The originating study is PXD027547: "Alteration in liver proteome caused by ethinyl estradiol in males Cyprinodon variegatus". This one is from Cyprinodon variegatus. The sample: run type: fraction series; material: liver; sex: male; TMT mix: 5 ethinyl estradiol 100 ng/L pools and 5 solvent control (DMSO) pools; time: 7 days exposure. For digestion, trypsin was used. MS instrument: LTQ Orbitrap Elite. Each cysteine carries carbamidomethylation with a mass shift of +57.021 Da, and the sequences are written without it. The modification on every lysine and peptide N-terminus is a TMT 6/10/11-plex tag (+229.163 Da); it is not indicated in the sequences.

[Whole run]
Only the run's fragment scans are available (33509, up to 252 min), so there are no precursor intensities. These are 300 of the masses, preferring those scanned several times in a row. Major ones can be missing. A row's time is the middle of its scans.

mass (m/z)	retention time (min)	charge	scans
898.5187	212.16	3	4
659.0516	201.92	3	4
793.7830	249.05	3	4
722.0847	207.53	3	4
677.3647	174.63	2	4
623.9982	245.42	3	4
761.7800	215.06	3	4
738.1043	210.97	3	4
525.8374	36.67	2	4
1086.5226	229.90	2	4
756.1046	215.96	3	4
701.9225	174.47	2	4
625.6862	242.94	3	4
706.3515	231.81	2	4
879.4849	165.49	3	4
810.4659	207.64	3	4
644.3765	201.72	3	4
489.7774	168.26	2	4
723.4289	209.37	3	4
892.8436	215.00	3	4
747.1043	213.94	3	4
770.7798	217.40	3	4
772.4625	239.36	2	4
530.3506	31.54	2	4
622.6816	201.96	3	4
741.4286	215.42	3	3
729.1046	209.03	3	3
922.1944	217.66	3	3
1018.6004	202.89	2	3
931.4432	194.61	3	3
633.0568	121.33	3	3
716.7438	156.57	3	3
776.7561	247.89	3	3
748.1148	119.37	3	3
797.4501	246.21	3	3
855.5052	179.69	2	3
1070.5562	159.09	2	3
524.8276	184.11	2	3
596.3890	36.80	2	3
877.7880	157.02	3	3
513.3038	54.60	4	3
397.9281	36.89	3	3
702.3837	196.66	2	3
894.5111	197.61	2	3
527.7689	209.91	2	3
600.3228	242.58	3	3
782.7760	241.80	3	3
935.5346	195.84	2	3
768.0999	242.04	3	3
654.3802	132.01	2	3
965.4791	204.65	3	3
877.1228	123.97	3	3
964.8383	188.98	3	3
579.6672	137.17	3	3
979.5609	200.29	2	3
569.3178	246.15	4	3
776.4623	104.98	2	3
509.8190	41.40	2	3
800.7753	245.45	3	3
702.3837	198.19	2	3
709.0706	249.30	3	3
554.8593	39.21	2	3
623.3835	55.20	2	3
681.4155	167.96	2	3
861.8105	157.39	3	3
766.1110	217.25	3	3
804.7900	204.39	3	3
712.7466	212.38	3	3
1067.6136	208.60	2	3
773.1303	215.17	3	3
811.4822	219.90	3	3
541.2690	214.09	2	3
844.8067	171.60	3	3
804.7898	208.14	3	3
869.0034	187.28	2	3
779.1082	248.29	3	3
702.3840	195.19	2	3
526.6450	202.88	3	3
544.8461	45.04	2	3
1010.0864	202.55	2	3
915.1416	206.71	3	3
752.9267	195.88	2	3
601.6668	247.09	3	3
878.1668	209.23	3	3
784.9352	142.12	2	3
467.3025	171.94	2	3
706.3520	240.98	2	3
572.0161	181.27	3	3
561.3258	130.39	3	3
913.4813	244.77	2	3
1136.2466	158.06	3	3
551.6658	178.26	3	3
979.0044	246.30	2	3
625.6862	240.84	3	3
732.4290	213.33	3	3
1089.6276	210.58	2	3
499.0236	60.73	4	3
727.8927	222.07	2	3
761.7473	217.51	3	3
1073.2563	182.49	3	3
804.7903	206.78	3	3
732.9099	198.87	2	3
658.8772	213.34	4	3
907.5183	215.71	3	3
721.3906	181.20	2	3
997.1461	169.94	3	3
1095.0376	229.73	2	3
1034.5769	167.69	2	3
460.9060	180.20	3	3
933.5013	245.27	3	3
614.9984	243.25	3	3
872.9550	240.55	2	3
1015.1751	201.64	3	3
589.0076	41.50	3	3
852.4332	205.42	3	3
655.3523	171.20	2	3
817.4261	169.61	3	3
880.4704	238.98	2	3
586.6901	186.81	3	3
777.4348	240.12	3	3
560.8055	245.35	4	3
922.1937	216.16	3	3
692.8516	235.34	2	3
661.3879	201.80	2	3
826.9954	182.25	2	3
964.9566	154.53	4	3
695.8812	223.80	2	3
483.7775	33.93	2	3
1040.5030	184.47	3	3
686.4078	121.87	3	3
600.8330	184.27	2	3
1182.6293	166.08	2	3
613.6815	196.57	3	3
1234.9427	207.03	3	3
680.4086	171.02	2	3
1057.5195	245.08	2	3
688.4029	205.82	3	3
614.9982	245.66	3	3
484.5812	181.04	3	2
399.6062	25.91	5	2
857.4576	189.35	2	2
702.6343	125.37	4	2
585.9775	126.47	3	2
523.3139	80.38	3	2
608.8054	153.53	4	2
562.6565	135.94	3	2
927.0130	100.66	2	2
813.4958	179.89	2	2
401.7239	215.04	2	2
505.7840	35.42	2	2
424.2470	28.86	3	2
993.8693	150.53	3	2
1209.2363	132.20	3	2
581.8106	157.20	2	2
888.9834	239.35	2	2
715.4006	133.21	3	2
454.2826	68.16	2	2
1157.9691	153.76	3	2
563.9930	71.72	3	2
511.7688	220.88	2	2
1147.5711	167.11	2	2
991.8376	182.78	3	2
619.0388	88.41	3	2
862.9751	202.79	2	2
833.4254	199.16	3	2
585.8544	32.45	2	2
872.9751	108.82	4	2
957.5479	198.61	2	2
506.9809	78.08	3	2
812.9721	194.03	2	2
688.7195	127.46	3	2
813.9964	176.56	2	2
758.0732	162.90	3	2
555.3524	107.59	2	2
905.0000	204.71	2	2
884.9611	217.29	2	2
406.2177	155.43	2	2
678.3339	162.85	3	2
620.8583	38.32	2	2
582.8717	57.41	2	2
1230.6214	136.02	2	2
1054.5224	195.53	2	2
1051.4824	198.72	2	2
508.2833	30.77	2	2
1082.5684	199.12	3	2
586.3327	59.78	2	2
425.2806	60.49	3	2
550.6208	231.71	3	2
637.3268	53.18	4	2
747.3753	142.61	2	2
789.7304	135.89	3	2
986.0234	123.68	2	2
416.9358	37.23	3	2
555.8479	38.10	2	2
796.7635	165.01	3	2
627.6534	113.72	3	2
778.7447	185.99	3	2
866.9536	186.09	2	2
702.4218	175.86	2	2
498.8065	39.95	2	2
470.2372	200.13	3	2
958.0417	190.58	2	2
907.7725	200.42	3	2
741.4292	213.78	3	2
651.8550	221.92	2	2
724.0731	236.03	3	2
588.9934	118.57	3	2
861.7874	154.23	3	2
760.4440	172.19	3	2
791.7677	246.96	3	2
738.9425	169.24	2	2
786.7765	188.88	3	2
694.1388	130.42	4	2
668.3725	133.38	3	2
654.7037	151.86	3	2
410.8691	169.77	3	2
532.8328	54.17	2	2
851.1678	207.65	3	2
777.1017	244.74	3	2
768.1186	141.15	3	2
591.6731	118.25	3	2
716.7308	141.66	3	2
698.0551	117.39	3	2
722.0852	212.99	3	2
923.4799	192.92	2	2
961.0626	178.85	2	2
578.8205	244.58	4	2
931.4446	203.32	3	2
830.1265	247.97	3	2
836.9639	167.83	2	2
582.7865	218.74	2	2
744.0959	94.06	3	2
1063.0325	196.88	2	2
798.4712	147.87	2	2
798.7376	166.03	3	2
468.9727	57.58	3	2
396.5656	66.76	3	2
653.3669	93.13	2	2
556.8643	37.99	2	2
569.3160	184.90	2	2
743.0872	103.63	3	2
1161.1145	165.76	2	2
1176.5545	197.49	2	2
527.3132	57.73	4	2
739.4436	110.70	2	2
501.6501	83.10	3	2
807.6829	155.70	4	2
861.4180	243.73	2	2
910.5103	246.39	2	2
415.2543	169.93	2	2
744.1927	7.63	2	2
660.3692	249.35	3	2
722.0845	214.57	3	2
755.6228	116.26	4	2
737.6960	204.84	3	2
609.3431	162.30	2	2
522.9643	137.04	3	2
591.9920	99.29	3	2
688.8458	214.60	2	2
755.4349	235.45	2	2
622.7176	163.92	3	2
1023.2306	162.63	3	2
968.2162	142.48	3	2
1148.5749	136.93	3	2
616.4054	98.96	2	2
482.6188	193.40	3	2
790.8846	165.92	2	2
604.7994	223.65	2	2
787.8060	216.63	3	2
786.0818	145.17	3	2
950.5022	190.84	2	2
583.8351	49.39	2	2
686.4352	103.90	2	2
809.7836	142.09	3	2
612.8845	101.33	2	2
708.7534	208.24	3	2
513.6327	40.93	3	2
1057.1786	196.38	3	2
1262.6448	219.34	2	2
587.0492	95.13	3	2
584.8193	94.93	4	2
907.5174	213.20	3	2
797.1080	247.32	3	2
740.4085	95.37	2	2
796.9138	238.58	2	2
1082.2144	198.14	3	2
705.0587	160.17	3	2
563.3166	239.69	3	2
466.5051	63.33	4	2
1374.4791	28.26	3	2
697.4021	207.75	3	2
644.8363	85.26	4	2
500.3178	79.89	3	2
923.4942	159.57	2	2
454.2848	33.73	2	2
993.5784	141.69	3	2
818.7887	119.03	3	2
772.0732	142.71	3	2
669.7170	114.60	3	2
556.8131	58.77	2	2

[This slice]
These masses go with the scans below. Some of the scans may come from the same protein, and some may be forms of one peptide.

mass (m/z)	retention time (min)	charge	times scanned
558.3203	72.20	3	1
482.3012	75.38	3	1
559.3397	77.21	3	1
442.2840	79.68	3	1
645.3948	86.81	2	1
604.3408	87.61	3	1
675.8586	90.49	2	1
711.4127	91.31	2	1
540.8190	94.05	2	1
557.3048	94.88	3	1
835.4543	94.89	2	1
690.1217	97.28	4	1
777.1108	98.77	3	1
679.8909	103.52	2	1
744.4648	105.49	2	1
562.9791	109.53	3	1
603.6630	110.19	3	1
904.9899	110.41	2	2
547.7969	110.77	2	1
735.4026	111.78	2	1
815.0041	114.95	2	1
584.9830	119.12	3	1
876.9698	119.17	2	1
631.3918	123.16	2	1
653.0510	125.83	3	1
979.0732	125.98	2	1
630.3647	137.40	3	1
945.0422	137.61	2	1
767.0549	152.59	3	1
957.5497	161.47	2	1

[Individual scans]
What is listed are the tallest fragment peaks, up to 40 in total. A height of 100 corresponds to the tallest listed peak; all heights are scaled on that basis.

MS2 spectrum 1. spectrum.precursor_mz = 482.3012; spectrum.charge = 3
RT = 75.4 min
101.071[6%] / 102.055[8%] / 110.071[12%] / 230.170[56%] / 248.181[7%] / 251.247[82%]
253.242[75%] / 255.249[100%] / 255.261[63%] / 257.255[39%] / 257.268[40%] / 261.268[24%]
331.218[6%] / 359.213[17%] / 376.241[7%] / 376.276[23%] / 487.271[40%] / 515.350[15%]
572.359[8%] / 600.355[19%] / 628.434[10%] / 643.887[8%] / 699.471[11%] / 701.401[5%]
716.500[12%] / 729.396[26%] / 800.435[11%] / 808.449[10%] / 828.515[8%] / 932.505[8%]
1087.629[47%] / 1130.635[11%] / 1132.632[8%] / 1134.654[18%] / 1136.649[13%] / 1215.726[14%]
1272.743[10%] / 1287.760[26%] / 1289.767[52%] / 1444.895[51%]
Explained peaks: 376.28 is y1 +K, 716.50 is y4 +ALR, 359.21 is b1 +E, 487.27 is b2 +Q, 600.36 is b3 +L, 729.40 is b4 +E, 800.44 is b5 +A, 515.35 is y2-NH3, 628.43 is y3-NH3, 699.47 is y4-NH3, 828.52 is y5-NH3, 331.22 is a1, 572.36 is a3, 701.40 is a4, 1444.90 is p, 101.07 is immonium Q, 102.06 is immonium E, 230.17 is whole tag
Plausible peptides:
#1 EQLEALRK, probability 0.99
Protein: ATPase inhibitor, mitochondrial (A0A3Q2D9N0)

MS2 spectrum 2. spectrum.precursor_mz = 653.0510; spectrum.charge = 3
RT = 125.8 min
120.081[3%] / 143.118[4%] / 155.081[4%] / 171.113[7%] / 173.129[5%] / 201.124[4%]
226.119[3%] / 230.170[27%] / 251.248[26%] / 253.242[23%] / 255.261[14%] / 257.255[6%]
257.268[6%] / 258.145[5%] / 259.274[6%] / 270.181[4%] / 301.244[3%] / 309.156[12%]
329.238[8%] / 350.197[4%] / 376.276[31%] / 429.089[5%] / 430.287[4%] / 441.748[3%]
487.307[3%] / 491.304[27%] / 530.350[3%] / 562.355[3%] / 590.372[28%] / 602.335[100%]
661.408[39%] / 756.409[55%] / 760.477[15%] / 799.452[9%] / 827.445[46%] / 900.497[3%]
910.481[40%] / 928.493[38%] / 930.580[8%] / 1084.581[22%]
Explained peaks: 376.28 is y1 +K, 491.30 is y2 +D, 590.37 is y3 +V, 661.41 is y4 +A, 760.48 is y5 +V, 930.58 is y7 +GL, 329.24 is b1 +V, 430.29 is b2 +T, 487.31 is b3 +G, 602.34 is b4 +D, 756.41 is b6 +PG, 827.45 is b7 +A, 928.49 is b8 +T, 1084.58 is b10 +VG, 910.48 is b8-H2O, 301.24 is a1, 799.45 is a7, 900.50 is a8, 143.12 is int(GL-CO), 155.08 is int(PG), 171.11 is int(GL), 173.13 is int(TV-CO), 201.12 is int(TV), 226.12 is int(PGA), 258.15 is int(TVG), 270.18 is int(VGL), 230.17 is whole tag
Plausible peptides:
#1 VTGDPGATVGLVAVDK, probability 0.99
Protein: Complement C3-like (A0A3Q2EAS2)

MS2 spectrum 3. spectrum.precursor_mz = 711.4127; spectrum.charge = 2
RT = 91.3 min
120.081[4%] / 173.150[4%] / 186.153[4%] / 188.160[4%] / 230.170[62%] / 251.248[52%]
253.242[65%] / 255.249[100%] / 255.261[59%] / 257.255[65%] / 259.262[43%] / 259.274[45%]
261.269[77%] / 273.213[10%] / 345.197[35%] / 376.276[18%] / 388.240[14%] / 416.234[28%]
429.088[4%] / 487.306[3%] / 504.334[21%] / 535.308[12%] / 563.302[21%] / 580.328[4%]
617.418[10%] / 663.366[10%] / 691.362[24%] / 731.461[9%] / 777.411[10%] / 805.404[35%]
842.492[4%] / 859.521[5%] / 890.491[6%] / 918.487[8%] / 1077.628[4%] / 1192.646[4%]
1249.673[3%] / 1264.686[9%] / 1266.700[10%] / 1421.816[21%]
Explained peaks: 376.28 is y1 +K, 504.33 is y2 +Q, 617.42 is y3 +I, 731.46 is y4 +N, 859.52 is y5 +Q, 1077.63 is y7 +AF, 345.20 is b1 +D, 416.23 is b2 +A, 563.30 is b3 +F, 691.36 is b4 +Q, 805.40 is b5 +N, 918.49 is b6 +I, 487.31 is y2-NH3, 842.49 is y5-NH3, 388.24 is a2, 535.31 is a3, 663.37 is a4, 777.41 is a5, 890.49 is a6, 1421.82 is p, 120.08 is immonium F, 230.17 is whole tag
Plausible peptides:
#1 DAFQNIQK, probability 0.99
Protein: glycogenin glucosyltransferase (A0A3Q2D9U7)

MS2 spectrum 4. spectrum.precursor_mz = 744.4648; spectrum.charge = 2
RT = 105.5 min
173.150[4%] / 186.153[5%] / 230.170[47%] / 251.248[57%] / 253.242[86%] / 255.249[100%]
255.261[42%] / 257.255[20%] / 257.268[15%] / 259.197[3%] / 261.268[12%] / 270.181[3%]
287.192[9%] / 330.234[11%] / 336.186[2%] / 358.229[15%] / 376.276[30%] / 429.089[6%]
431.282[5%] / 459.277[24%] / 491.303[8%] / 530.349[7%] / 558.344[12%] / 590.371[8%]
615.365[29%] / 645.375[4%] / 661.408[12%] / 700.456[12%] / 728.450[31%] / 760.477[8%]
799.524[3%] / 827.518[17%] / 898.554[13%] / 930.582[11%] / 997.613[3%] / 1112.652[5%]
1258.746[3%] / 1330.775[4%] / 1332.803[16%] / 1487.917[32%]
Compared with scan 2, the neutral mass is about 469.22 Da lighter. The peaks in common include scan 2's y1, y2, y3, y4, y5 and y7. Shifted by that mass: that scan's b6 to 287.19 (b1 here), b7 to 358.23 (b2 here), b8 to 459.28 (b3 here), b10 to 615.37 (b5 here).
Explained peaks: 376.28 is y1 +K, 491.30 is y2 +D, 590.37 is y3 +V, 661.41 is y4 +A, 760.48 is y5 +V, 930.58 is y7 +GL, 287.19 is b1 +G, 358.23 is b2 +A, 459.28 is b3 +T, 558.34 is b4 +V, 615.37 is b5 +G, 728.45 is b6 +L, 827.52 is b7 +V, 898.55 is b8 +A, 1112.65 is b10 +VD, 259.20 is a1, 330.23 is a2, 431.28 is a3, 530.35 is a4, 700.46 is a6, 799.52 is a7, 1487.92 is p, 270.18 is int(VGL), 230.17 is whole tag
Plausible peptides:
#1 GATVGLVAVDK, probability 0.99
Protein: Complement C3-like (A0A3Q2EAS2)

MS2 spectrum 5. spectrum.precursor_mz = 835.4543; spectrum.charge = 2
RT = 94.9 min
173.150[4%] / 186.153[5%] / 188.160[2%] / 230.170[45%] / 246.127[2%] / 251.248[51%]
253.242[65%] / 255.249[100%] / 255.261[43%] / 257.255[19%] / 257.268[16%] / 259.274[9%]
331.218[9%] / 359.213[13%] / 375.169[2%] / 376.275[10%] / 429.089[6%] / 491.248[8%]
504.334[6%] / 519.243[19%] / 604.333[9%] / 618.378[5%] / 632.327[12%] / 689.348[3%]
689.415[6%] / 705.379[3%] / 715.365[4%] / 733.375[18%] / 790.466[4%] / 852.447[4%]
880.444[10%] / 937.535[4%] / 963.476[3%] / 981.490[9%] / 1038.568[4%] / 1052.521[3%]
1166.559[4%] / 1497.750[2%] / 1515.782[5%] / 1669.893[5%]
Explained peaks: 376.28 is y1 +K, 504.33 is y2 +Q, 618.38 is y3 +N, 689.42 is y4 +A, 790.47 is y5 +T, 937.54 is y6 +F, 359.21 is b1 +E, 519.24 is b2 +C, 632.33 is b3 +L, 733.38 is b4 +T, 880.44 is b5 +F, 981.49 is b6 +T, 1052.52 is b7 +A, 715.37 is b4-H2O, 963.48 is b6-H2O, 331.22 is a1, 491.25 is a2, 604.33 is a3, 705.38 is a4, 852.45 is a5, 1669.89 is p, 375.17 is int(CLT), 230.17 is whole tag
Plausible peptides:
#1 ECLTFTANQK, probability 0.99
Protein: Complement C4B (Chido/Rodgers blood group) (A0A3Q2CNM6)

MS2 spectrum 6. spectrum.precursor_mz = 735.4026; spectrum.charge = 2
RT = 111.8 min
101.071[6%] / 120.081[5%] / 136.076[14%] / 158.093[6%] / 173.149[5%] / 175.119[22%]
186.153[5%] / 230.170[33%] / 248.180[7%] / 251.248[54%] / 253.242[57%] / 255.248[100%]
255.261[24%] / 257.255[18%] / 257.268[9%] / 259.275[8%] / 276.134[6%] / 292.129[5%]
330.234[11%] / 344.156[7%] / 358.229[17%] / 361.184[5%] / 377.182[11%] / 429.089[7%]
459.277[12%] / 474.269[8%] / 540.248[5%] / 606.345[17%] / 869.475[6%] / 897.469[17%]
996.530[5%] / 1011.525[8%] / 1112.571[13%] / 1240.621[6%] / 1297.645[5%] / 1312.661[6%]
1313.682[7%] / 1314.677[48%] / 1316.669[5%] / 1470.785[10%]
Explained peaks: 175.12 is y1 +R, 361.18 is y3 +GE, 474.27 is y4 +L, 1011.53 is y8, 1112.57 is y9 +T, 358.23 is b1 +Q, 459.28 is b2 +T, 606.35 is b3 +F, 897.47 is b5 +QY, 996.53 is b6 +V, 158.09 is y1-NH3, 344.16 is y3-NH3, 330.23 is a1, 869.48 is a5, 377.18 is int(TFQ), 540.25 is int(TFQY), 101.07 is immonium Q, 120.08 is immonium F, 136.08 is immonium Y, 230.17 is whole tag
Plausible peptides:
#1 QTFQYVLGER, probability 0.99
Protein: Complement C3-like (A0A3Q2EAS2)

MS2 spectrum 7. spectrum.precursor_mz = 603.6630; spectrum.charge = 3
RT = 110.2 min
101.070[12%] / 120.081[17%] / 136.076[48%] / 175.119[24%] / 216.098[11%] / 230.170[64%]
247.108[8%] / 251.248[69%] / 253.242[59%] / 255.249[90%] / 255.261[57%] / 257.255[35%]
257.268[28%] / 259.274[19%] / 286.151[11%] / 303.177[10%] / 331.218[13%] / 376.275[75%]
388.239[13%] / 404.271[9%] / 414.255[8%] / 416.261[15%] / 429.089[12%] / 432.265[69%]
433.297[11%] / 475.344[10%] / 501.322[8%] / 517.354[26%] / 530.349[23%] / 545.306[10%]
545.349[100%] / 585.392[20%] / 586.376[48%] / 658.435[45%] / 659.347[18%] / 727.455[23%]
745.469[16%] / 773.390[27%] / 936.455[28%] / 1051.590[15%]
Explained peaks: 175.12 is y1 +R, 303.18 is y2 +Q, 416.26 is y3 +L, 545.31 is y4 +E, 659.35 is y5 +N, 773.39 is y6 +N, 936.46 is y7 +Y, 331.22 is b1 +T, 432.27 is b2 +T, 545.35 is b3 +L, 658.44 is b4 +L, 745.47 is b5 +S, 286.15 is y2-NH3, 414.26 is b2-H2O, 727.46 is b5-H2O, 404.27 is a2, 517.35 is a3, 216.10 is int(SQ), 101.07 is immonium Q, 136.08 is immonium Y, 230.17 is whole tag
Plausible peptides:
#1 TTLLSQYNNELQR, probability 0.99
Protein: Complement C3-like (A0A3Q2EAS2)

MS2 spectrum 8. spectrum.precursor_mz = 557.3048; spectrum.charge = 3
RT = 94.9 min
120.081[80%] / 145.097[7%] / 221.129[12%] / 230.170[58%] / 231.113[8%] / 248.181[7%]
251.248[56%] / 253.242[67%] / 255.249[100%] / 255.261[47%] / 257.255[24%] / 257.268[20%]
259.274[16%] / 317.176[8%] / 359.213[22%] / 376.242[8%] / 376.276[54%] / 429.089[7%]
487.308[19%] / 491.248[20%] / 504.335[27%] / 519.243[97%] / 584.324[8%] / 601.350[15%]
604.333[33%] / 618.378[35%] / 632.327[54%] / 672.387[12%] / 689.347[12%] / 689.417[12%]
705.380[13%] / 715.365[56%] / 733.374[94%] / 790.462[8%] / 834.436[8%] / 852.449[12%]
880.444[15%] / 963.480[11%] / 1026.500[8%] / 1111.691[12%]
The same neutral mass as scan 5, at another charge and at about the same time. Shared peaks include scan 5's b3, b4, b5, y1, y2, y3, y4 and y5.
Explained peaks: 376.28 is y1 +K, 504.34 is y2 +Q, 618.38 is y3 +N, 689.42 is y4 +A, 790.46 is y5 +T, 359.21 is b1 +E, 519.24 is b2 +C, 632.33 is b3 +L, 733.37 is b4 +T, 880.44 is b5 +F, 487.31 is y2-NH3, 601.35 is y3-NH3, 672.39 is y4-NH3, 715.37 is b4-H2O, 963.48 is b6-H2O, 491.25 is a2, 604.33 is a3, 705.38 is a4, 852.45 is a5, 120.08 is immonium F, 230.17 is whole tag
Plausible peptides:
#1 ECLTFTANQK, probability 0.99
Protein: Complement C4B (Chido/Rodgers blood group) (A0A3Q2CNM6)

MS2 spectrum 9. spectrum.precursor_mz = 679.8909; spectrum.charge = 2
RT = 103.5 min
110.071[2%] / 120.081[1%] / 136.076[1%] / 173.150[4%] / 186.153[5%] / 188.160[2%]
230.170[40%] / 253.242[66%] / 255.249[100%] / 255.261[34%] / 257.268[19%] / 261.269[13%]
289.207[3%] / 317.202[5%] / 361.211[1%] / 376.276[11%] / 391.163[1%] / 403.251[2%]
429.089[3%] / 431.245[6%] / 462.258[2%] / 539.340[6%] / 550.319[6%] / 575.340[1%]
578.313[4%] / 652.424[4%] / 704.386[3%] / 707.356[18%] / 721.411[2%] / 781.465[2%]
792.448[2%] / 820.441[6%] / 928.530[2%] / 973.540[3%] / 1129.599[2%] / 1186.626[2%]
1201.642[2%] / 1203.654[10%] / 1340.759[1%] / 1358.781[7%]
Explained peaks: 376.28 is y1 +K, 539.34 is y2 +Y, 652.42 is y3 +L, 781.47 is y4 +E, 928.53 is y5 +F, 317.20 is b1 +S, 431.25 is b2 +N, 578.31 is b3 +F, 707.36 is b4 +E, 820.44 is b5 +L, 289.21 is a1, 403.25 is a2, 550.32 is a3, 792.45 is a5, 1358.78 is p, 120.08 is immonium F, 136.08 is immonium Y, 230.17 is whole tag
Plausible peptides:
#1 SNFELYK, probability 0.99
Protein: Complement C4B (Chido/Rodgers blood group) (A0A3Q2CNM6)

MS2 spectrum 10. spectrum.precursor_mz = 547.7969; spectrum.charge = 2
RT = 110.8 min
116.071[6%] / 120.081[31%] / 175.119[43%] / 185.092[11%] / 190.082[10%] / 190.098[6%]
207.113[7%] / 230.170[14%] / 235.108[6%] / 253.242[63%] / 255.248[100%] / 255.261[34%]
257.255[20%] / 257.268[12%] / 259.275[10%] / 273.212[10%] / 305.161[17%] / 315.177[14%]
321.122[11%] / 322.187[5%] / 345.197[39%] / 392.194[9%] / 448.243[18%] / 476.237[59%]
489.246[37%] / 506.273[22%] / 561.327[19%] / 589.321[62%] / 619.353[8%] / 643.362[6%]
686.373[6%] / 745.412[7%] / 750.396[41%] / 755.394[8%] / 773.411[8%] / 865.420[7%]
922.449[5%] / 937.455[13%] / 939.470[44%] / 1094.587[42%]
Explained peaks: 175.12 is y1 +R, 322.19 is y2 +F, 506.27 is y4 +PS, 619.35 is y5 +L, 750.40 is y6 +M, 345.20 is b1 +D, 476.24 is b2 +M, 589.32 is b3 +L, 686.37 is b4 +P, 773.41 is b5 +S, 305.16 is y2-NH3, 392.19 is y3-NH3, 489.25 is y4-NH3, 755.39 is b5-H2O, 448.24 is a2, 561.33 is a3, 745.41 is a5, 1094.59 is p, 185.09 is int(PS), 207.11 is int(SF-CO), 235.11 is int(SF), 120.08 is immonium F, 230.17 is whole tag
Plausible peptides:
#1 DMLPSFR, probability 0.99
Protein: Complement C3-like (A0A3Q2EAS2)

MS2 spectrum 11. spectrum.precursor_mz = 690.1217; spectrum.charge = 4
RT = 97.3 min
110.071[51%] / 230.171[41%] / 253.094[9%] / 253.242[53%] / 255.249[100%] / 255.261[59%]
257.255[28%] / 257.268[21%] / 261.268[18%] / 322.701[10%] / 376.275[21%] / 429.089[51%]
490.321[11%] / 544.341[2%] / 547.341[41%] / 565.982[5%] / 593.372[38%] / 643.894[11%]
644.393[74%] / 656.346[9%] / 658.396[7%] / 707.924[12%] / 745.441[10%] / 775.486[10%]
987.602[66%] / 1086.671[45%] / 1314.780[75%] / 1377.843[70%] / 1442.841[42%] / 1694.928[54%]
Explained peaks: 376.28 is y1 +K, 490.32 is y3 +GG, 547.34 is y4 +G, 644.39 is y5 +P, 322.70 is y5++, 745.44 is y6 +T, 987.60 is b4, 1086.67 is b5 +V, 593.37 is b6++ +V, 1314.78 is b7 +E, 1442.84 is b8 +Q, 1694.93 is b10 +HD, 253.09 is int(HD), 110.07 is immonium H, 230.17 is whole tag
Plausible peptides:
#1 KVWDVVEQHDTGCTPGGGK, probability 0.99
Protein: Complement C3-like (A0A3Q2EAS2)

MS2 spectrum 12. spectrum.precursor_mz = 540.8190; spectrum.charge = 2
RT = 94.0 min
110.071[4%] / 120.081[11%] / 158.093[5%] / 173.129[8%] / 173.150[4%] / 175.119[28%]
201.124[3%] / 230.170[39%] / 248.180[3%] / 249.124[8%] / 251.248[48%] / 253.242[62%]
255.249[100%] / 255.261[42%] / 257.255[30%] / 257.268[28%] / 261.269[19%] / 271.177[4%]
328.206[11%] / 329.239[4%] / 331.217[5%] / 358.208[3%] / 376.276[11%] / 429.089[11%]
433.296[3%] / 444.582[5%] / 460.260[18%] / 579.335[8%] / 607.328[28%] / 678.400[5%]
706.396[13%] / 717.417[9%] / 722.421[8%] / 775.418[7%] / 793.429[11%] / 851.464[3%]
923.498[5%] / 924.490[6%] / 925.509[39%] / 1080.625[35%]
Explained peaks: 175.12 is y1 +R, 722.42 is y6, 460.26 is b2 +ET, 607.33 is b3 +F, 706.40 is b4 +V, 793.43 is b5 +S, 158.09 is y1-NH3, 271.18 is y2-NH3, 358.21 is y3-NH3, 775.42 is b5-H2O, 331.22 is a1, 579.34 is a3, 678.40 is a4, 1080.63 is p, 120.08 is immonium F, 230.17 is whole tag
Plausible peptides:
#1 ETFVSLR, probability 0.99
Protein: Complement C4B (Chido/Rodgers blood group) (A0A3Q2CNM6)

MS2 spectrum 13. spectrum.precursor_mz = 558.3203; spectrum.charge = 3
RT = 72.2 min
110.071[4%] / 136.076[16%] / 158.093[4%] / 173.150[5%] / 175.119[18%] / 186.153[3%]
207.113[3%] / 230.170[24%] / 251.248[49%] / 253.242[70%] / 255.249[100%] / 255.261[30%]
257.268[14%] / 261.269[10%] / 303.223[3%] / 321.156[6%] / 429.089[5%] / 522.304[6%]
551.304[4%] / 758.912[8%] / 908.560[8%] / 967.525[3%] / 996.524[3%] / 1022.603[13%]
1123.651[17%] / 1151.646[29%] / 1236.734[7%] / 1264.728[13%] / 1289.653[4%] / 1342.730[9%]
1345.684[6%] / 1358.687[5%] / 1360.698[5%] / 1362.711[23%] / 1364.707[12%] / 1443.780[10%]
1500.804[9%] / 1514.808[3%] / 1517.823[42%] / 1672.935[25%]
Explained peaks: 175.12 is y1 +R, 522.30 is y4 +LAY, 1342.73 is y9, 551.30 is b3 +TGY, 908.56 is b4 +K, 1022.60 is b5 +N, 1151.65 is b6 +E, 1264.73 is b7 +L, 158.09 is y1-NH3, 321.16 is y2-NH3, 303.22 is a1, 1123.65 is a6, 1236.73 is a7, 1672.94 is p, 136.08 is immonium Y, 230.17 is whole tag
Plausible peptides:
#1 TGYKNELAYR, probability 0.99
Protein: Complement C3-like (A0A3Q2EAS2)

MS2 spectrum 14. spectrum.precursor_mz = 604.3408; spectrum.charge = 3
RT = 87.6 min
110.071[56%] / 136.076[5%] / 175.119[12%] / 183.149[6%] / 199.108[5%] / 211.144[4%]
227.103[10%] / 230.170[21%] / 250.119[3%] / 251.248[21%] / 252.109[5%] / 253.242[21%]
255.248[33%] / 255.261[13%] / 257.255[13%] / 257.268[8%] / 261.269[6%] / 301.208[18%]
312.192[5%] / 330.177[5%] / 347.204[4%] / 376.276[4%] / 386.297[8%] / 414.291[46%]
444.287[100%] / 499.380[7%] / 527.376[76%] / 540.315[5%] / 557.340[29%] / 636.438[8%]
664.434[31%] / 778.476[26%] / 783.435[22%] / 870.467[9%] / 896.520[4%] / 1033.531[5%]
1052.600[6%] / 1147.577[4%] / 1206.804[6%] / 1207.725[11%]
Explained peaks: 175.12 is y1 +R, 347.20 is y3 +TA, 557.34 is y5 +PI, 783.44 is y7 +PE, 870.47 is y8 +S, 1033.53 is y9 +Y, 1147.58 is y10 +N, 301.21 is b1 +A, 414.29 is b2 +I, 527.38 is b3 +L, 664.43 is b4 +H, 778.48 is b5 +N, 330.18 is y3-NH3, 540.32 is y5-NH3, 386.30 is a2, 499.38 is a3, 636.44 is a4, 183.15 is int(PI-CO), 199.11 is int(PE-CO), 211.14 is int(PI), 227.10 is int(PE), 252.11 is int(HN), 312.19 is int(PIT), 110.07 is immonium H, 136.08 is immonium Y, 230.17 is whole tag
Plausible peptides:
#1 AILHNYSPEPITAR, probability 0.99
Protein: Complement C3-like (A0A3Q2EAS2)

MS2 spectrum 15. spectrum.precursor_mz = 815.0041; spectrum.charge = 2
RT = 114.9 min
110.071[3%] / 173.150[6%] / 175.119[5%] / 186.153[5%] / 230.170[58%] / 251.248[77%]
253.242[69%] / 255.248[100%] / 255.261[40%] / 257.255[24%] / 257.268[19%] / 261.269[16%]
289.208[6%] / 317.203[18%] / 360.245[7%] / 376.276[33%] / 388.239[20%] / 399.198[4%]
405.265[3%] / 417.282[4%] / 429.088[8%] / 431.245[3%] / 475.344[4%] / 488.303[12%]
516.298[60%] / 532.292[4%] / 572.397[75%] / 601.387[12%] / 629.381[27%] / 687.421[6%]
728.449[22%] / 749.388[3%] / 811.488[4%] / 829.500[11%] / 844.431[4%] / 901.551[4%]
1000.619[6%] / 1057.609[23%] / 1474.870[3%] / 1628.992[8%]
Explained peaks: 376.28 is y1 +K, 475.34 is y2 +V, 572.40 is y3 +P, 687.42 is y4 +D, 901.55 is y6 +TL, 1000.62 is y7 +V, 317.20 is b1 +S, 388.24 is b2 +A, 516.30 is b3 +Q, 629.38 is b4 +I, 728.45 is b5 +V, 829.50 is b6 +T, 1057.61 is b8 +LD, 811.49 is b6-H2O, 289.21 is a1, 360.25 is a2, 488.30 is a3, 601.39 is a4, 1628.99 is p, 230.17 is whole tag
Plausible peptides:
#1 SAQIVTLDPVK, probability 0.99
Protein: Complement C3-like (A0A3Q2EAS2)

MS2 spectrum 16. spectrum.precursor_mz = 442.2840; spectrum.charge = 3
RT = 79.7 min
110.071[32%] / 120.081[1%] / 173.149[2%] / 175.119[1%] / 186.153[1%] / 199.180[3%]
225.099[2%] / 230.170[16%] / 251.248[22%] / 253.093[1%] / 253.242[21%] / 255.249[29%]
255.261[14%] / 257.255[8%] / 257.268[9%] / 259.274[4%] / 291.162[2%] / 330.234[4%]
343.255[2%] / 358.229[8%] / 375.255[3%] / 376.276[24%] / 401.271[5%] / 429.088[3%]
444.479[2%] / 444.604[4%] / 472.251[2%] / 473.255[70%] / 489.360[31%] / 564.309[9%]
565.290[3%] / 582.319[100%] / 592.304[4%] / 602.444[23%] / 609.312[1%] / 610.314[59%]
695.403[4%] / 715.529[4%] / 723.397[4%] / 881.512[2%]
Explained peaks: 376.28 is y1 +K, 489.36 is y2 +L, 602.44 is y3 +L, 715.53 is y4 +L, 358.23 is b1 +Q, 473.26 is b2 +D, 610.31 is b3 +H, 723.40 is b4 +L, 592.30 is b3-H2O, 330.23 is a1, 582.32 is a3, 695.40 is a4, 225.10 is int(DH-CO), 253.09 is int(DH), 110.07 is immonium H, 230.17 is whole tag
Plausible peptides:
#1 QDHLLLK, probability 0.90
Protein: Fibrinogen alpha chain-like (A0A3Q2DFV0)

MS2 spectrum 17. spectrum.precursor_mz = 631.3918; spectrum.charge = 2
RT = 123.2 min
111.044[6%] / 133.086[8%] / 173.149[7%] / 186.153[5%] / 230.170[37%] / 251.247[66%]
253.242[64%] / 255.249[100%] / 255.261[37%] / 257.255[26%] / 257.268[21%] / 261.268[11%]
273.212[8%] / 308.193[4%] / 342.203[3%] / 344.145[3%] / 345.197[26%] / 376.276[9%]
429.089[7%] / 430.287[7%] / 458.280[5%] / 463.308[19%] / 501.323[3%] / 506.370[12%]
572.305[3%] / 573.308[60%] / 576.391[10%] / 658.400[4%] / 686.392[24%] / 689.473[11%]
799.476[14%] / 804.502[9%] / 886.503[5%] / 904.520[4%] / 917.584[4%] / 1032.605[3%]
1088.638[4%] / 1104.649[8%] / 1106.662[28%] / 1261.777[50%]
Explained peaks: 376.28 is y1 +K, 463.31 is y2 +S, 576.39 is y3 +L, 689.47 is y4 +L, 804.50 is y5 +D, 917.58 is y6 +L, 345.20 is b1 +D, 458.28 is b2 +L, 573.31 is b3 +D, 686.39 is b4 +L, 799.48 is b5 +L, 886.50 is b6 +S, 430.29 is a2, 658.40 is a4, 1261.78 is p, 342.20 is int(LDL), 230.17 is whole tag
Plausible peptides:
#1 DLDLLSK, probability 0.98
Protein: Complement C3-like (A0A3Q2EAS2)

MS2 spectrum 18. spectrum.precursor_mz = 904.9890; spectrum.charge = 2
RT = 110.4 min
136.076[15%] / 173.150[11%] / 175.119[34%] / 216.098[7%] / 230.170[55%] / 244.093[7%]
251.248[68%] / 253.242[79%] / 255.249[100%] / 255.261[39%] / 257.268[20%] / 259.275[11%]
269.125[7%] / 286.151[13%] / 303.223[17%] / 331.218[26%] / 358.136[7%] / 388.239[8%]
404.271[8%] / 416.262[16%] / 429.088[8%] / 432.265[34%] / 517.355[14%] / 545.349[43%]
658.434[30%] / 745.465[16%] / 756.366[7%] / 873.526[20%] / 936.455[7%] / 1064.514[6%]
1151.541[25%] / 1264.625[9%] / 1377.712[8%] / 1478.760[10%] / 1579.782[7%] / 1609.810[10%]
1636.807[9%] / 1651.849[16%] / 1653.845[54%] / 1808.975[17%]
Same neutral mass as scan 7, at another charge and at about the same time. The peaks in common include scan 7's b1, b2, b3, b4, b5, y1, y3 and y7.
Explained peaks: 175.12 is y1 +R, 416.26 is y3 +LQ, 936.46 is y7, 1064.51 is y8 +Q, 1151.54 is y9 +S, 1264.63 is y10 +L, 1377.71 is y11 +L, 1478.76 is y12 +T, 331.22 is b1 +T, 432.27 is b2 +T, 545.35 is b3 +L, 658.43 is b4 +L, 745.47 is b5 +S, 873.53 is b6 +Q, 286.15 is y2-NH3, 756.37 is y6-NH3, 303.22 is a1, 404.27 is a2, 517.36 is a3, 1808.98 is p, 358.14 is int(NNE), 136.08 is immonium Y, 230.17 is whole tag
Plausible peptides:
#1 TTLLSQYNNELQR, probability 0.99
Protein: Complement C3-like (A0A3Q2EAS2)

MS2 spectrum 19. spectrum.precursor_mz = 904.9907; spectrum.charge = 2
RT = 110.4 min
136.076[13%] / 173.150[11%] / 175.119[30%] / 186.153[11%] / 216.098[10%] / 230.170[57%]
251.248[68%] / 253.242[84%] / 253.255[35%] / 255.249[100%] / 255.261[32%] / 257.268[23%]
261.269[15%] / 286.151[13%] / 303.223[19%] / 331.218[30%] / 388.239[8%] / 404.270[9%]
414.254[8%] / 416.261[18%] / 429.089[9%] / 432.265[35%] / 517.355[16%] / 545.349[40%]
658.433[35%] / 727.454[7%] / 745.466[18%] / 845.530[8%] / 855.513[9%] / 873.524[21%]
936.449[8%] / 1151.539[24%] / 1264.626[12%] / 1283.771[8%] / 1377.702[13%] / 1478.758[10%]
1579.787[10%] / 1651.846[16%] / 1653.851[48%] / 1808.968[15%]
Same neutral mass as scan 7, in a different charge state and at about the same time. The peaks in common include that scan's b1, b2, b3, b4, b5, y1, y3 and y7.
Explained peaks: 175.12 is y1 +R, 416.26 is y3 +LQ, 936.45 is y7, 1151.54 is y9 +SQ, 1264.63 is y10 +L, 1377.70 is y11 +L, 1478.76 is y12 +T, 331.22 is b1 +T, 432.27 is b2 +T, 545.35 is b3 +L, 658.43 is b4 +L, 745.47 is b5 +S, 873.52 is b6 +Q, 286.15 is y2-NH3, 414.25 is b2-H2O, 727.45 is b5-H2O, 855.51 is b6-H2O, 303.22 is a1, 404.27 is a2, 517.36 is a3, 845.53 is a6, 1808.97 is p, 216.10 is int(SQ), 136.08 is immonium Y, 230.17 is whole tag
Plausible peptides:
#1 TTLLSQYNNELQR, probability 0.99
Protein: Complement C3-like (A0A3Q2EAS2)

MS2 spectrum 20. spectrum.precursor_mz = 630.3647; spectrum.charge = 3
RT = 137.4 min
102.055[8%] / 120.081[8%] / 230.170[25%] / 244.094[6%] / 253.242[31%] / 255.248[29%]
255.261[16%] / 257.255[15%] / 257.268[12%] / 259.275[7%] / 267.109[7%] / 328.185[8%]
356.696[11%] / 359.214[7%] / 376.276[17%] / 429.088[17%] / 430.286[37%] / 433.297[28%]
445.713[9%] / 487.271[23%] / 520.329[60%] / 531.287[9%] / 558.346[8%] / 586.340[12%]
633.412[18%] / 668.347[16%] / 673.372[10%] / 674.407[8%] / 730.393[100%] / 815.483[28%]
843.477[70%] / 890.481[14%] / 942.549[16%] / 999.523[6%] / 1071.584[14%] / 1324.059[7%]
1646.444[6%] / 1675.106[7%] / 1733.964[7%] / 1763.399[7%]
Explained peaks: 376.28 is y1 +K, 433.30 is y2 +G, 520.33 is y3 +S, 633.41 is y4 +L, 359.21 is b1 +E, 487.27 is b2 +Q, 586.34 is b3 +V, 673.37 is b4 +S, 730.39 is b5 +G, 843.48 is b6 +L, 942.55 is b7 +V, 1071.58 is b8 +E, 558.35 is a3, 815.48 is a6, 244.09 is int(EN), 102.06 is immonium E, 230.17 is whole tag
Plausible peptides:
#1 EQVSGLVENALSGK, probability 0.99
Protein: Complement C3-like (A0A3Q2EAS2)
Likely co-fragmented peptide: SLPFTDAFIHEVQR (3+, m/z 630.34): 430.29 is b2, 531.29 is y4, 668.35 is y5, 674.41 is b4, 890.48 is b6

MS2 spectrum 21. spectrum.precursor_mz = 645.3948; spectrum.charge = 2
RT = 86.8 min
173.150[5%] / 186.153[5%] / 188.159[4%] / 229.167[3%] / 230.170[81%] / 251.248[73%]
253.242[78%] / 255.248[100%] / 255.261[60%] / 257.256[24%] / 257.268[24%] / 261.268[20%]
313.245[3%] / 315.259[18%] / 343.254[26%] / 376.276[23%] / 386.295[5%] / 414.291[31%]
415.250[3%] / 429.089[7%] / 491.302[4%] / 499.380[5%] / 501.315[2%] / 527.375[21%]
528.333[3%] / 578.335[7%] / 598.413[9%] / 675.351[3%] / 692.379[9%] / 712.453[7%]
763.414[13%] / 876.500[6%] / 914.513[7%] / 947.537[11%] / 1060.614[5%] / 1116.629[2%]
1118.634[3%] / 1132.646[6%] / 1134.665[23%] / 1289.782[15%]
Explained peaks: 376.28 is y1 +K, 491.30 is y2 +D, 578.34 is y3 +S, 692.38 is y4 +N, 763.41 is y5 +A, 876.50 is y6 +L, 947.54 is y7 +A, 343.25 is b1 +L, 414.29 is b2 +A, 527.38 is b3 +L, 598.41 is b4 +A, 712.45 is b5 +N, 914.51 is b7 +SD, 675.35 is y4-NH3, 315.26 is a1, 386.30 is a2, 499.38 is a3, 1289.78 is p, 230.17 is whole tag
Plausible peptides:
#1 LALANSDK, probability 0.99
Protein: Complement C4B (Chido/Rodgers blood group) (A0A3Q2CNM6)

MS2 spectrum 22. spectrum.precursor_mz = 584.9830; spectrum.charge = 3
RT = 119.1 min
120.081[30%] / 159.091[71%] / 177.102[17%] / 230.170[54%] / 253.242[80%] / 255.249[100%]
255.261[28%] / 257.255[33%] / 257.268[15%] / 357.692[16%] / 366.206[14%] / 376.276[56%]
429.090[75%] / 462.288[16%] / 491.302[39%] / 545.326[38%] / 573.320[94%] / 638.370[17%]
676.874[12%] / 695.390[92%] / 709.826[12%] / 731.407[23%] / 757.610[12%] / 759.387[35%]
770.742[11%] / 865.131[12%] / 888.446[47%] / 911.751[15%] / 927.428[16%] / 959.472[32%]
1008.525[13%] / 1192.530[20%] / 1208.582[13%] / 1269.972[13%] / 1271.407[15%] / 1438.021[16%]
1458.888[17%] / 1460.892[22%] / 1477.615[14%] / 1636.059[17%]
Explained peaks: 376.28 is y1 +K, 491.30 is y2 +D, 638.37 is y3 +F, 695.39 is y4 +G, 573.32 is b3 +TNQ, 759.39 is b4 +W, 888.45 is b5 +E, 959.47 is b6 +A, 545.33 is a3, 731.41 is a4, 120.08 is immonium F, 159.09 is immonium W, 230.17 is whole tag
Plausible peptides:
#1 TNQWEAVGFDK, probability 0.99
Protein: Complement C3-like (A0A3Q2EAS2)

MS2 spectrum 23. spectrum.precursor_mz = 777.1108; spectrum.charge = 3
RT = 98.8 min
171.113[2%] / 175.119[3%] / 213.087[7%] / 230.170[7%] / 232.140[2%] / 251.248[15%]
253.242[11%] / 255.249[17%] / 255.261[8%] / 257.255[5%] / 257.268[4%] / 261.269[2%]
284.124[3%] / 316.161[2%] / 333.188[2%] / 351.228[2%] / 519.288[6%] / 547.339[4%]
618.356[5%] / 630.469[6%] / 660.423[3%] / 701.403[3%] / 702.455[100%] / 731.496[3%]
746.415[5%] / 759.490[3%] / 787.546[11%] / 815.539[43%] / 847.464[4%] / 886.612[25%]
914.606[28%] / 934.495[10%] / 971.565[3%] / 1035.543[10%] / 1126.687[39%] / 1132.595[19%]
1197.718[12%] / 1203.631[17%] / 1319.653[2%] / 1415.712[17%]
Explained peaks: 175.12 is y1 +R, 232.14 is y2 +G, 333.19 is y3 +T, 519.29 is y5 +SV, 618.36 is y6 +V, 746.42 is y7 +Q, 847.46 is y8 +T, 934.50 is y9 +S, 1035.54 is y10 +T, 1132.60 is y11 +P, 1203.63 is y12 +A, 1415.71 is y14 +PD, 702.46 is b2 +KD, 815.54 is b3 +L, 914.61 is b4 +V, 1126.69 is b6 +PD, 1197.72 is b7 +A, 316.16 is y3-NH3, 787.55 is a3, 886.61 is a4, 213.09 is int(PD), 284.12 is int(PDA), 230.17 is whole tag
Plausible peptides:
#1 KDLVPDAPTSTQVSVTGR, probability 0.99
Protein: Complement C3-like (A0A3Q2EAS2)

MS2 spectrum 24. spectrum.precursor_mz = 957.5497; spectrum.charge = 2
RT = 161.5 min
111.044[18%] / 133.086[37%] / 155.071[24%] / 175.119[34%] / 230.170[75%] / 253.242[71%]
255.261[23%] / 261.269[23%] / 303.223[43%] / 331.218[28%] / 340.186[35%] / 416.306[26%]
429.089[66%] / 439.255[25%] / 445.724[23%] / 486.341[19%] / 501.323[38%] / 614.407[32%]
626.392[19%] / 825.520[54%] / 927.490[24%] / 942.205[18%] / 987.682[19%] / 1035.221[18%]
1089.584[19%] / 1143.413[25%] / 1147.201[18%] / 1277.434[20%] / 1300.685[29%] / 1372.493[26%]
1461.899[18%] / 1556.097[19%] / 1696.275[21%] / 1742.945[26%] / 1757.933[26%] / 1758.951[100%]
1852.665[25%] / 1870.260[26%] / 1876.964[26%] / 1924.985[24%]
Explained peaks: 175.12 is y1 +R, 486.34 is y4 +VIV, 825.52 is y7 +PLE, 1300.69 is y11, 331.22 is b1 +T, 501.32 is b3 +LG, 614.41 is b4 +I, 1089.58 is b8, 303.22 is a1, 416.31 is a2, 340.19 is int(EPL), 439.26 is int(PLEV), 230.17 is whole tag
Plausible peptides:
#1 TLGICVSEPLEVIVR, probability 0.90
Protein: Complement C3-like (A0A3Q2EAS2)

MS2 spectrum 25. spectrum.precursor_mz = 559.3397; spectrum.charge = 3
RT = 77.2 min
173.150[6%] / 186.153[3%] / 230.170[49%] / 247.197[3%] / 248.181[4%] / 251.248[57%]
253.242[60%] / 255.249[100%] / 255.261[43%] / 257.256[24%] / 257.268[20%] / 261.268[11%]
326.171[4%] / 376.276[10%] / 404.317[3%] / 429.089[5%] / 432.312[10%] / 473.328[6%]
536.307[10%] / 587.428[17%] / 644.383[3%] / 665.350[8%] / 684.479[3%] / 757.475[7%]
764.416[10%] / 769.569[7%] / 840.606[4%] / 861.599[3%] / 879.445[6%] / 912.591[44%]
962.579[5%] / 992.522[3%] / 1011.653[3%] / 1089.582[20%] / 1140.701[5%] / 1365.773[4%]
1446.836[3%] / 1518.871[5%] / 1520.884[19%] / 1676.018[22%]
Explained peaks: 376.28 is y1 +K, 536.31 is y2 +C, 665.35 is y3 +E, 764.42 is y4 +V, 879.45 is y5 +D, 992.52 is y6 +L, 1089.58 is y7 +P, 587.43 is b1 +K, 684.48 is b2 +P, 912.59 is b4 +LD, 1011.65 is b5 +V, 1140.70 is b6 +E, 769.57 is a3, 326.17 is int(PLD), 230.17 is whole tag
Plausible peptides:
#1 KPLDVECK, probability 0.99
Protein: Complement C4B (Chido/Rodgers blood group) (A0A3Q2CNM6)

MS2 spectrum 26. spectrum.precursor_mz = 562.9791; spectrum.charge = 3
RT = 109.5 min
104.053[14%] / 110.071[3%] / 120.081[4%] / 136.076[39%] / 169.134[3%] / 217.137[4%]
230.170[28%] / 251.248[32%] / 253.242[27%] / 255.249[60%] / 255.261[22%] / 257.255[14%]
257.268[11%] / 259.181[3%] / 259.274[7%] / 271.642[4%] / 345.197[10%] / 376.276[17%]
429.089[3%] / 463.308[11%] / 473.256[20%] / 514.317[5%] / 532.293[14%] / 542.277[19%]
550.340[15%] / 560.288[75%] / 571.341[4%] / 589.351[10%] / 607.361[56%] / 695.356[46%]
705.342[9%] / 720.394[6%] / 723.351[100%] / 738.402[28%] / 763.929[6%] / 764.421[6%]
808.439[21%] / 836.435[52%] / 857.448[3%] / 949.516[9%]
Explained peaks: 376.28 is y1 +K, 463.31 is y2 +S, 550.34 is y3 +S, 607.36 is y4 +G, 738.40 is y5 +M, 345.20 is b1 +D, 473.26 is b2 +Q, 560.29 is b3 +S, 723.35 is b4 +Y, 836.44 is b5 +L, 949.52 is b6 +I, 589.35 is y4-H2O, 720.39 is y5-H2O, 542.28 is b3-H2O, 705.34 is b4-H2O, 532.29 is a3, 695.36 is a4, 808.44 is a5, 104.05 is immonium M, 136.08 is immonium Y, 230.17 is whole tag
Plausible peptides:
#1 DQSYLIMGSSK, probability 0.99
Protein: Complement C3-like (A0A3Q2EAS2)

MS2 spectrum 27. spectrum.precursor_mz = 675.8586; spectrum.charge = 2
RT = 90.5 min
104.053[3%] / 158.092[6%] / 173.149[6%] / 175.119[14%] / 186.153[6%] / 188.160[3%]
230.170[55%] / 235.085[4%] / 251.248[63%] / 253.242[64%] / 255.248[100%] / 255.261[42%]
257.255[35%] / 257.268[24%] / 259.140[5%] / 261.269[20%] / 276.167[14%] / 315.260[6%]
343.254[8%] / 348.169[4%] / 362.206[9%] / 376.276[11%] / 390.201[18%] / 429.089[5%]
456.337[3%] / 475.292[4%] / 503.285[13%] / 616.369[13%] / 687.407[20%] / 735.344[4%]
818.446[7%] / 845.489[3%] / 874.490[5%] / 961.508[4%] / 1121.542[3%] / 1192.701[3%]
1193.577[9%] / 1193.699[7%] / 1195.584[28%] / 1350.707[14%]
Explained peaks: 175.12 is y1 +R, 276.17 is y2 +T, 735.34 is y6, 961.51 is y8 +LI, 390.20 is b1 +C, 503.29 is b2 +L, 616.37 is b3 +I, 687.41 is b4 +A, 818.45 is b5 +M, 158.09 is y1-NH3, 259.14 is y2-NH3, 362.21 is a1, 475.29 is a2, 1350.71 is p, 104.05 is immonium M, 230.17 is whole tag
Plausible peptides:
#1 CLIAMQETR, probability 0.99
Protein: Complement C3-like (A0A3Q2EAS2)

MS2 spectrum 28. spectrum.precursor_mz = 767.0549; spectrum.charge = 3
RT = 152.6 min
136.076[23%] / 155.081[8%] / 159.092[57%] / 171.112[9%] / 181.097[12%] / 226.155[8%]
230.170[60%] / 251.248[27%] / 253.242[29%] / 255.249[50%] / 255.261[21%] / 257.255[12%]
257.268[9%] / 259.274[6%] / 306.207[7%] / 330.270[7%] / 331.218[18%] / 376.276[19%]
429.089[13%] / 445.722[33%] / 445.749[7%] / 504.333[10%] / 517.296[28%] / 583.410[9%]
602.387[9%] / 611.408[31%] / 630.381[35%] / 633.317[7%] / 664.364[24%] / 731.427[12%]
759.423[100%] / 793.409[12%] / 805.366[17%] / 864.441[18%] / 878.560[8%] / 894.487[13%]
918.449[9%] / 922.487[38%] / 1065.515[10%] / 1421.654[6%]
Explained peaks: 376.28 is y1 +K, 504.33 is y2 +Q, 664.36 is y3 +C, 793.41 is y4 +E, 864.44 is y5 +A, 331.22 is b1 +T, 517.30 is b2 +W, 630.38 is b3 +I, 759.42 is b4 +E, 922.49 is b5 +Y, 602.39 is a3, 731.43 is a4, 894.49 is a5, 136.08 is immonium Y, 159.09 is immonium W, 230.17 is whole tag
Plausible peptides:
#1 TWIEYWPTEAECQK, probability 0.99
Protein: Complement C3-like (A0A3Q2EAS2)

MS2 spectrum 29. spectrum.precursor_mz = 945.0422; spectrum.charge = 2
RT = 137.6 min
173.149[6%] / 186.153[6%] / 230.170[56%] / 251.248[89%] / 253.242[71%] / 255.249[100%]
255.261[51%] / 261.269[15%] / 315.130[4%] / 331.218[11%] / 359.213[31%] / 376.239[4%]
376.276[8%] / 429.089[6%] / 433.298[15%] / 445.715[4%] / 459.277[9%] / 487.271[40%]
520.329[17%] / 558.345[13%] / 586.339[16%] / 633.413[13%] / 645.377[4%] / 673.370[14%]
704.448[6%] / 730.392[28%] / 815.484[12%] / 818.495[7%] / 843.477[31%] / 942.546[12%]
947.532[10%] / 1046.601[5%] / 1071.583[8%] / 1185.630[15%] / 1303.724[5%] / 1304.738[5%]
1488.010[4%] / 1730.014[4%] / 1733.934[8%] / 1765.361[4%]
Same neutral mass as scan 20, in a different charge state and at about the same time. The peaks in common include scan 20's b5, b6, b7, b8, y1, y2, y3 and y4.
Explained peaks: 376.28 is y1 +K, 433.30 is y2 +G, 520.33 is y3 +S, 633.41 is y4 +L, 704.45 is y5 +A, 818.50 is y6 +N, 947.53 is y7 +E, 1046.60 is y8 +V, 359.21 is b1 +E, 487.27 is b2 +Q, 586.34 is b3 +V, 673.37 is b4 +S, 730.39 is b5 +G, 843.48 is b6 +L, 942.55 is b7 +V, 1071.58 is b8 +E, 1185.63 is b9 +N, 331.22 is a1, 459.28 is a2, 558.35 is a3, 645.38 is a4, 815.48 is a6, 315.13 is int(ENA), 230.17 is whole tag
Plausible peptides:
#1 EQVSGLVENALSGK, probability 0.99
Protein: Complement C3-like (A0A3Q2EAS2)

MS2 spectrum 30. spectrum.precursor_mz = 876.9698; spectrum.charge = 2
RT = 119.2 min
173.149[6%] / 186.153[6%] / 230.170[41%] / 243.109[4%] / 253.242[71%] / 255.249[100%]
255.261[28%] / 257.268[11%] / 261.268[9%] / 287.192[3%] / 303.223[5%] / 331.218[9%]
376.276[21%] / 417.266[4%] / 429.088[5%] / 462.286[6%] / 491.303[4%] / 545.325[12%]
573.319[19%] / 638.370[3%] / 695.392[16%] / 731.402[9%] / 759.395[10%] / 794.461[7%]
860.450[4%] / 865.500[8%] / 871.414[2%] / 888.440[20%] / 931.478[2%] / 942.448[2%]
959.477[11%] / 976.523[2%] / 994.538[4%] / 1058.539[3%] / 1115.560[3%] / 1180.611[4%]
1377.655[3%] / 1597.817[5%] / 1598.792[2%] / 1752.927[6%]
Same neutral mass as scan 22, in a different charge state and at about the same time. The peaks in common include scan 22's b3, b4, b5, b6, y1, y2, y3 and y4.
Explained peaks: 376.28 is y1 +K, 491.30 is y2 +D, 638.37 is y3 +F, 695.39 is y4 +G, 794.46 is y5 +V, 865.50 is y6 +A, 994.54 is y7 +E, 1180.61 is y8 +W, 331.22 is b1 +T, 573.32 is b3 +NQ, 759.40 is b4 +W, 888.44 is b5 +E, 959.48 is b6 +A, 1058.54 is b7 +V, 1115.56 is b8 +G, 1377.66 is b10 +FD, 976.52 is y7-H2O, 871.41 is b5-NH3, 942.45 is b6-NH3, 303.22 is a1, 417.27 is a2, 545.33 is a3, 731.40 is a4, 860.45 is a5, 931.48 is a6, 1752.93 is p, 230.17 is whole tag
Plausible peptides:
#1 TNQWEAVGFDK, probability 0.99
Protein: Complement C3-like (A0A3Q2EAS2)

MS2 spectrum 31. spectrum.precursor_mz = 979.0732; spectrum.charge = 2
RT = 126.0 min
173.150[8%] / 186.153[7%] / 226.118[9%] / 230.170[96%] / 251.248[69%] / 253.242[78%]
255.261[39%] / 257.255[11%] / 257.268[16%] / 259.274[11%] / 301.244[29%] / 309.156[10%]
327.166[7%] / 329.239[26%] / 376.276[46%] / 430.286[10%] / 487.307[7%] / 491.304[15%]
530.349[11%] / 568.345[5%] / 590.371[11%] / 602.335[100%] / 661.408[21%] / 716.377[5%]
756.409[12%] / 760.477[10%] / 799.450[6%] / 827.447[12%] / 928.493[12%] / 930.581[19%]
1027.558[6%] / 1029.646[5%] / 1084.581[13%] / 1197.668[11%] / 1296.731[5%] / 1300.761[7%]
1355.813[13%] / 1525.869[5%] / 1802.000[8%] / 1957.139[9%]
Same neutral mass as scan 2, at another charge and at about the same time. The peaks in common include scan 2's b8, b10, y1, y2, y3, y4, y5 and y7.
Explained peaks: 376.28 is y1 +K, 491.30 is y2 +D, 590.37 is y3 +V, 661.41 is y4 +A, 760.48 is y5 +V, 930.58 is y7 +GL, 1029.65 is y8 +V, 1355.81 is y12, 329.24 is b1 +V, 430.29 is b2 +T, 487.31 is b3 +G, 602.34 is b4 +D, 756.41 is b6 +PG, 827.45 is b7 +A, 928.49 is b8 +T, 1027.56 is b9 +V, 1084.58 is b10 +G, 1197.67 is b11 +L, 1296.73 is b12 +V, 301.24 is a1, 799.45 is a7, 1957.14 is p, 226.12 is int(PGA), 327.17 is int(PGAT), 230.17 is whole tag
Plausible peptides:
#1 VTGDPGATVGLVAVDK, probability 0.99
Protein: Complement C3-like (A0A3Q2EAS2)

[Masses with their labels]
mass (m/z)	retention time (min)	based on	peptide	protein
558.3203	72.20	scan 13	TGYKNELAYR	Complement C3-like (A0A3Q2EAS2)
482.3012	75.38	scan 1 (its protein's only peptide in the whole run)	EQLEALRK	ATPase inhibitor, mitochondrial (A0A3Q2D9N0) (rests on one peptide)
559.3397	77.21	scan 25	KPLDVECK	Complement C4B (Chido/Rodgers blood group) (A0A3Q2CNM6)
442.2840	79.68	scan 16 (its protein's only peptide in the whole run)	QDHLLLK	Fibrinogen alpha chain-like (A0A3Q2DFV0) (rests on one peptide)
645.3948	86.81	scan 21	LALANSDK	Complement C4B (Chido/Rodgers blood group) (A0A3Q2CNM6)
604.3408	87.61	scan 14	AILHNYSPEPITAR	Complement C3-like (A0A3Q2EAS2)
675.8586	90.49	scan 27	CLIAMQETR	Complement C3-like (A0A3Q2EAS2)
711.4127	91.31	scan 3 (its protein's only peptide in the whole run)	DAFQNIQK	glycogenin glucosyltransferase (A0A3Q2D9U7) (rests on one peptide)
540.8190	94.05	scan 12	ETFVSLR	Complement C4B (Chido/Rodgers blood group) (A0A3Q2CNM6)
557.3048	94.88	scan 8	ECLTFTANQK	Complement C4B (Chido/Rodgers blood group) (A0A3Q2CNM6)
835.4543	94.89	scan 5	ECLTFTANQK	Complement C4B (Chido/Rodgers blood group) (A0A3Q2CNM6)
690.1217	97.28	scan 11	KVWDVVEQHDTGCTPGGGK	Complement C3-like (A0A3Q2EAS2)
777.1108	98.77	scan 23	KDLVPDAPTSTQVSVTGR	Complement C3-like (A0A3Q2EAS2)
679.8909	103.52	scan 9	SNFELYK	Complement C4B (Chido/Rodgers blood group) (A0A3Q2CNM6)
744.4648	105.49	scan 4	GATVGLVAVDK	Complement C3-like (A0A3Q2EAS2)
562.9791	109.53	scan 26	DQSYLIMGSSK	Complement C3-like (A0A3Q2EAS2)
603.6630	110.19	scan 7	TTLLSQYNNELQR	Complement C3-like (A0A3Q2EAS2)
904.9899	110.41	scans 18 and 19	TTLLSQYNNELQR	Complement C3-like (A0A3Q2EAS2)
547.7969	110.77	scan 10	DMLPSFR	Complement C3-like (A0A3Q2EAS2)
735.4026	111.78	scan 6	QTFQYVLGER	Complement C3-like (A0A3Q2EAS2)
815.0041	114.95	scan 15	SAQIVTLDPVK	Complement C3-like (A0A3Q2EAS2)
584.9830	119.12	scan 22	TNQWEAVGFDK	Complement C3-like (A0A3Q2EAS2)
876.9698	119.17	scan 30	TNQWEAVGFDK	Complement C3-like (A0A3Q2EAS2)
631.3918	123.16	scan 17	DLDLLSK	Complement C3-like (A0A3Q2EAS2)
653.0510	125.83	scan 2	VTGDPGATVGLVAVDK	Complement C3-like (A0A3Q2EAS2)
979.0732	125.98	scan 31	VTGDPGATVGLVAVDK	Complement C3-like (A0A3Q2EAS2)
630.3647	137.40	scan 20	EQVSGLVENALSGK	Complement C3-like (A0A3Q2EAS2)
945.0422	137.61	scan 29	EQVSGLVENALSGK	Complement C3-like (A0A3Q2EAS2)
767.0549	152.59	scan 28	TWIEYWPTEAECQK	Complement C3-like (A0A3Q2EAS2)
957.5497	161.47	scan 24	TLGICVSEPLEVIVR	Complement C3-like (A0A3Q2EAS2)

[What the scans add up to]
- Scans 2, 4, 6, 7, 10, 11, 13, 14, 15, 17, 18, 19, 20, 22, 23, 24, 26, 27, 28, 29, 30 and 31: 17 peptides of Complement C3-like (A0A3Q2EAS2). These scans cover residues 521-527, 577-592, 607-625, 671-683, 805-819, 842-855, 932-942, 958-989, 1022-1032, 1042-1051, 1137-1145, 1402-1408, 1587-1597 and 1606-1629 of its 1653 residues.
- Scans 5, 8, 9, 12, 21 and 25: 5 peptides of Complement C4B (Chido/Rodgers blood group) (A0A3Q2CNM6). These scans cover residues 805-811, 1294-1301, 1478-1487, 1584-1590 and 1658-1665 of its 1690 residues.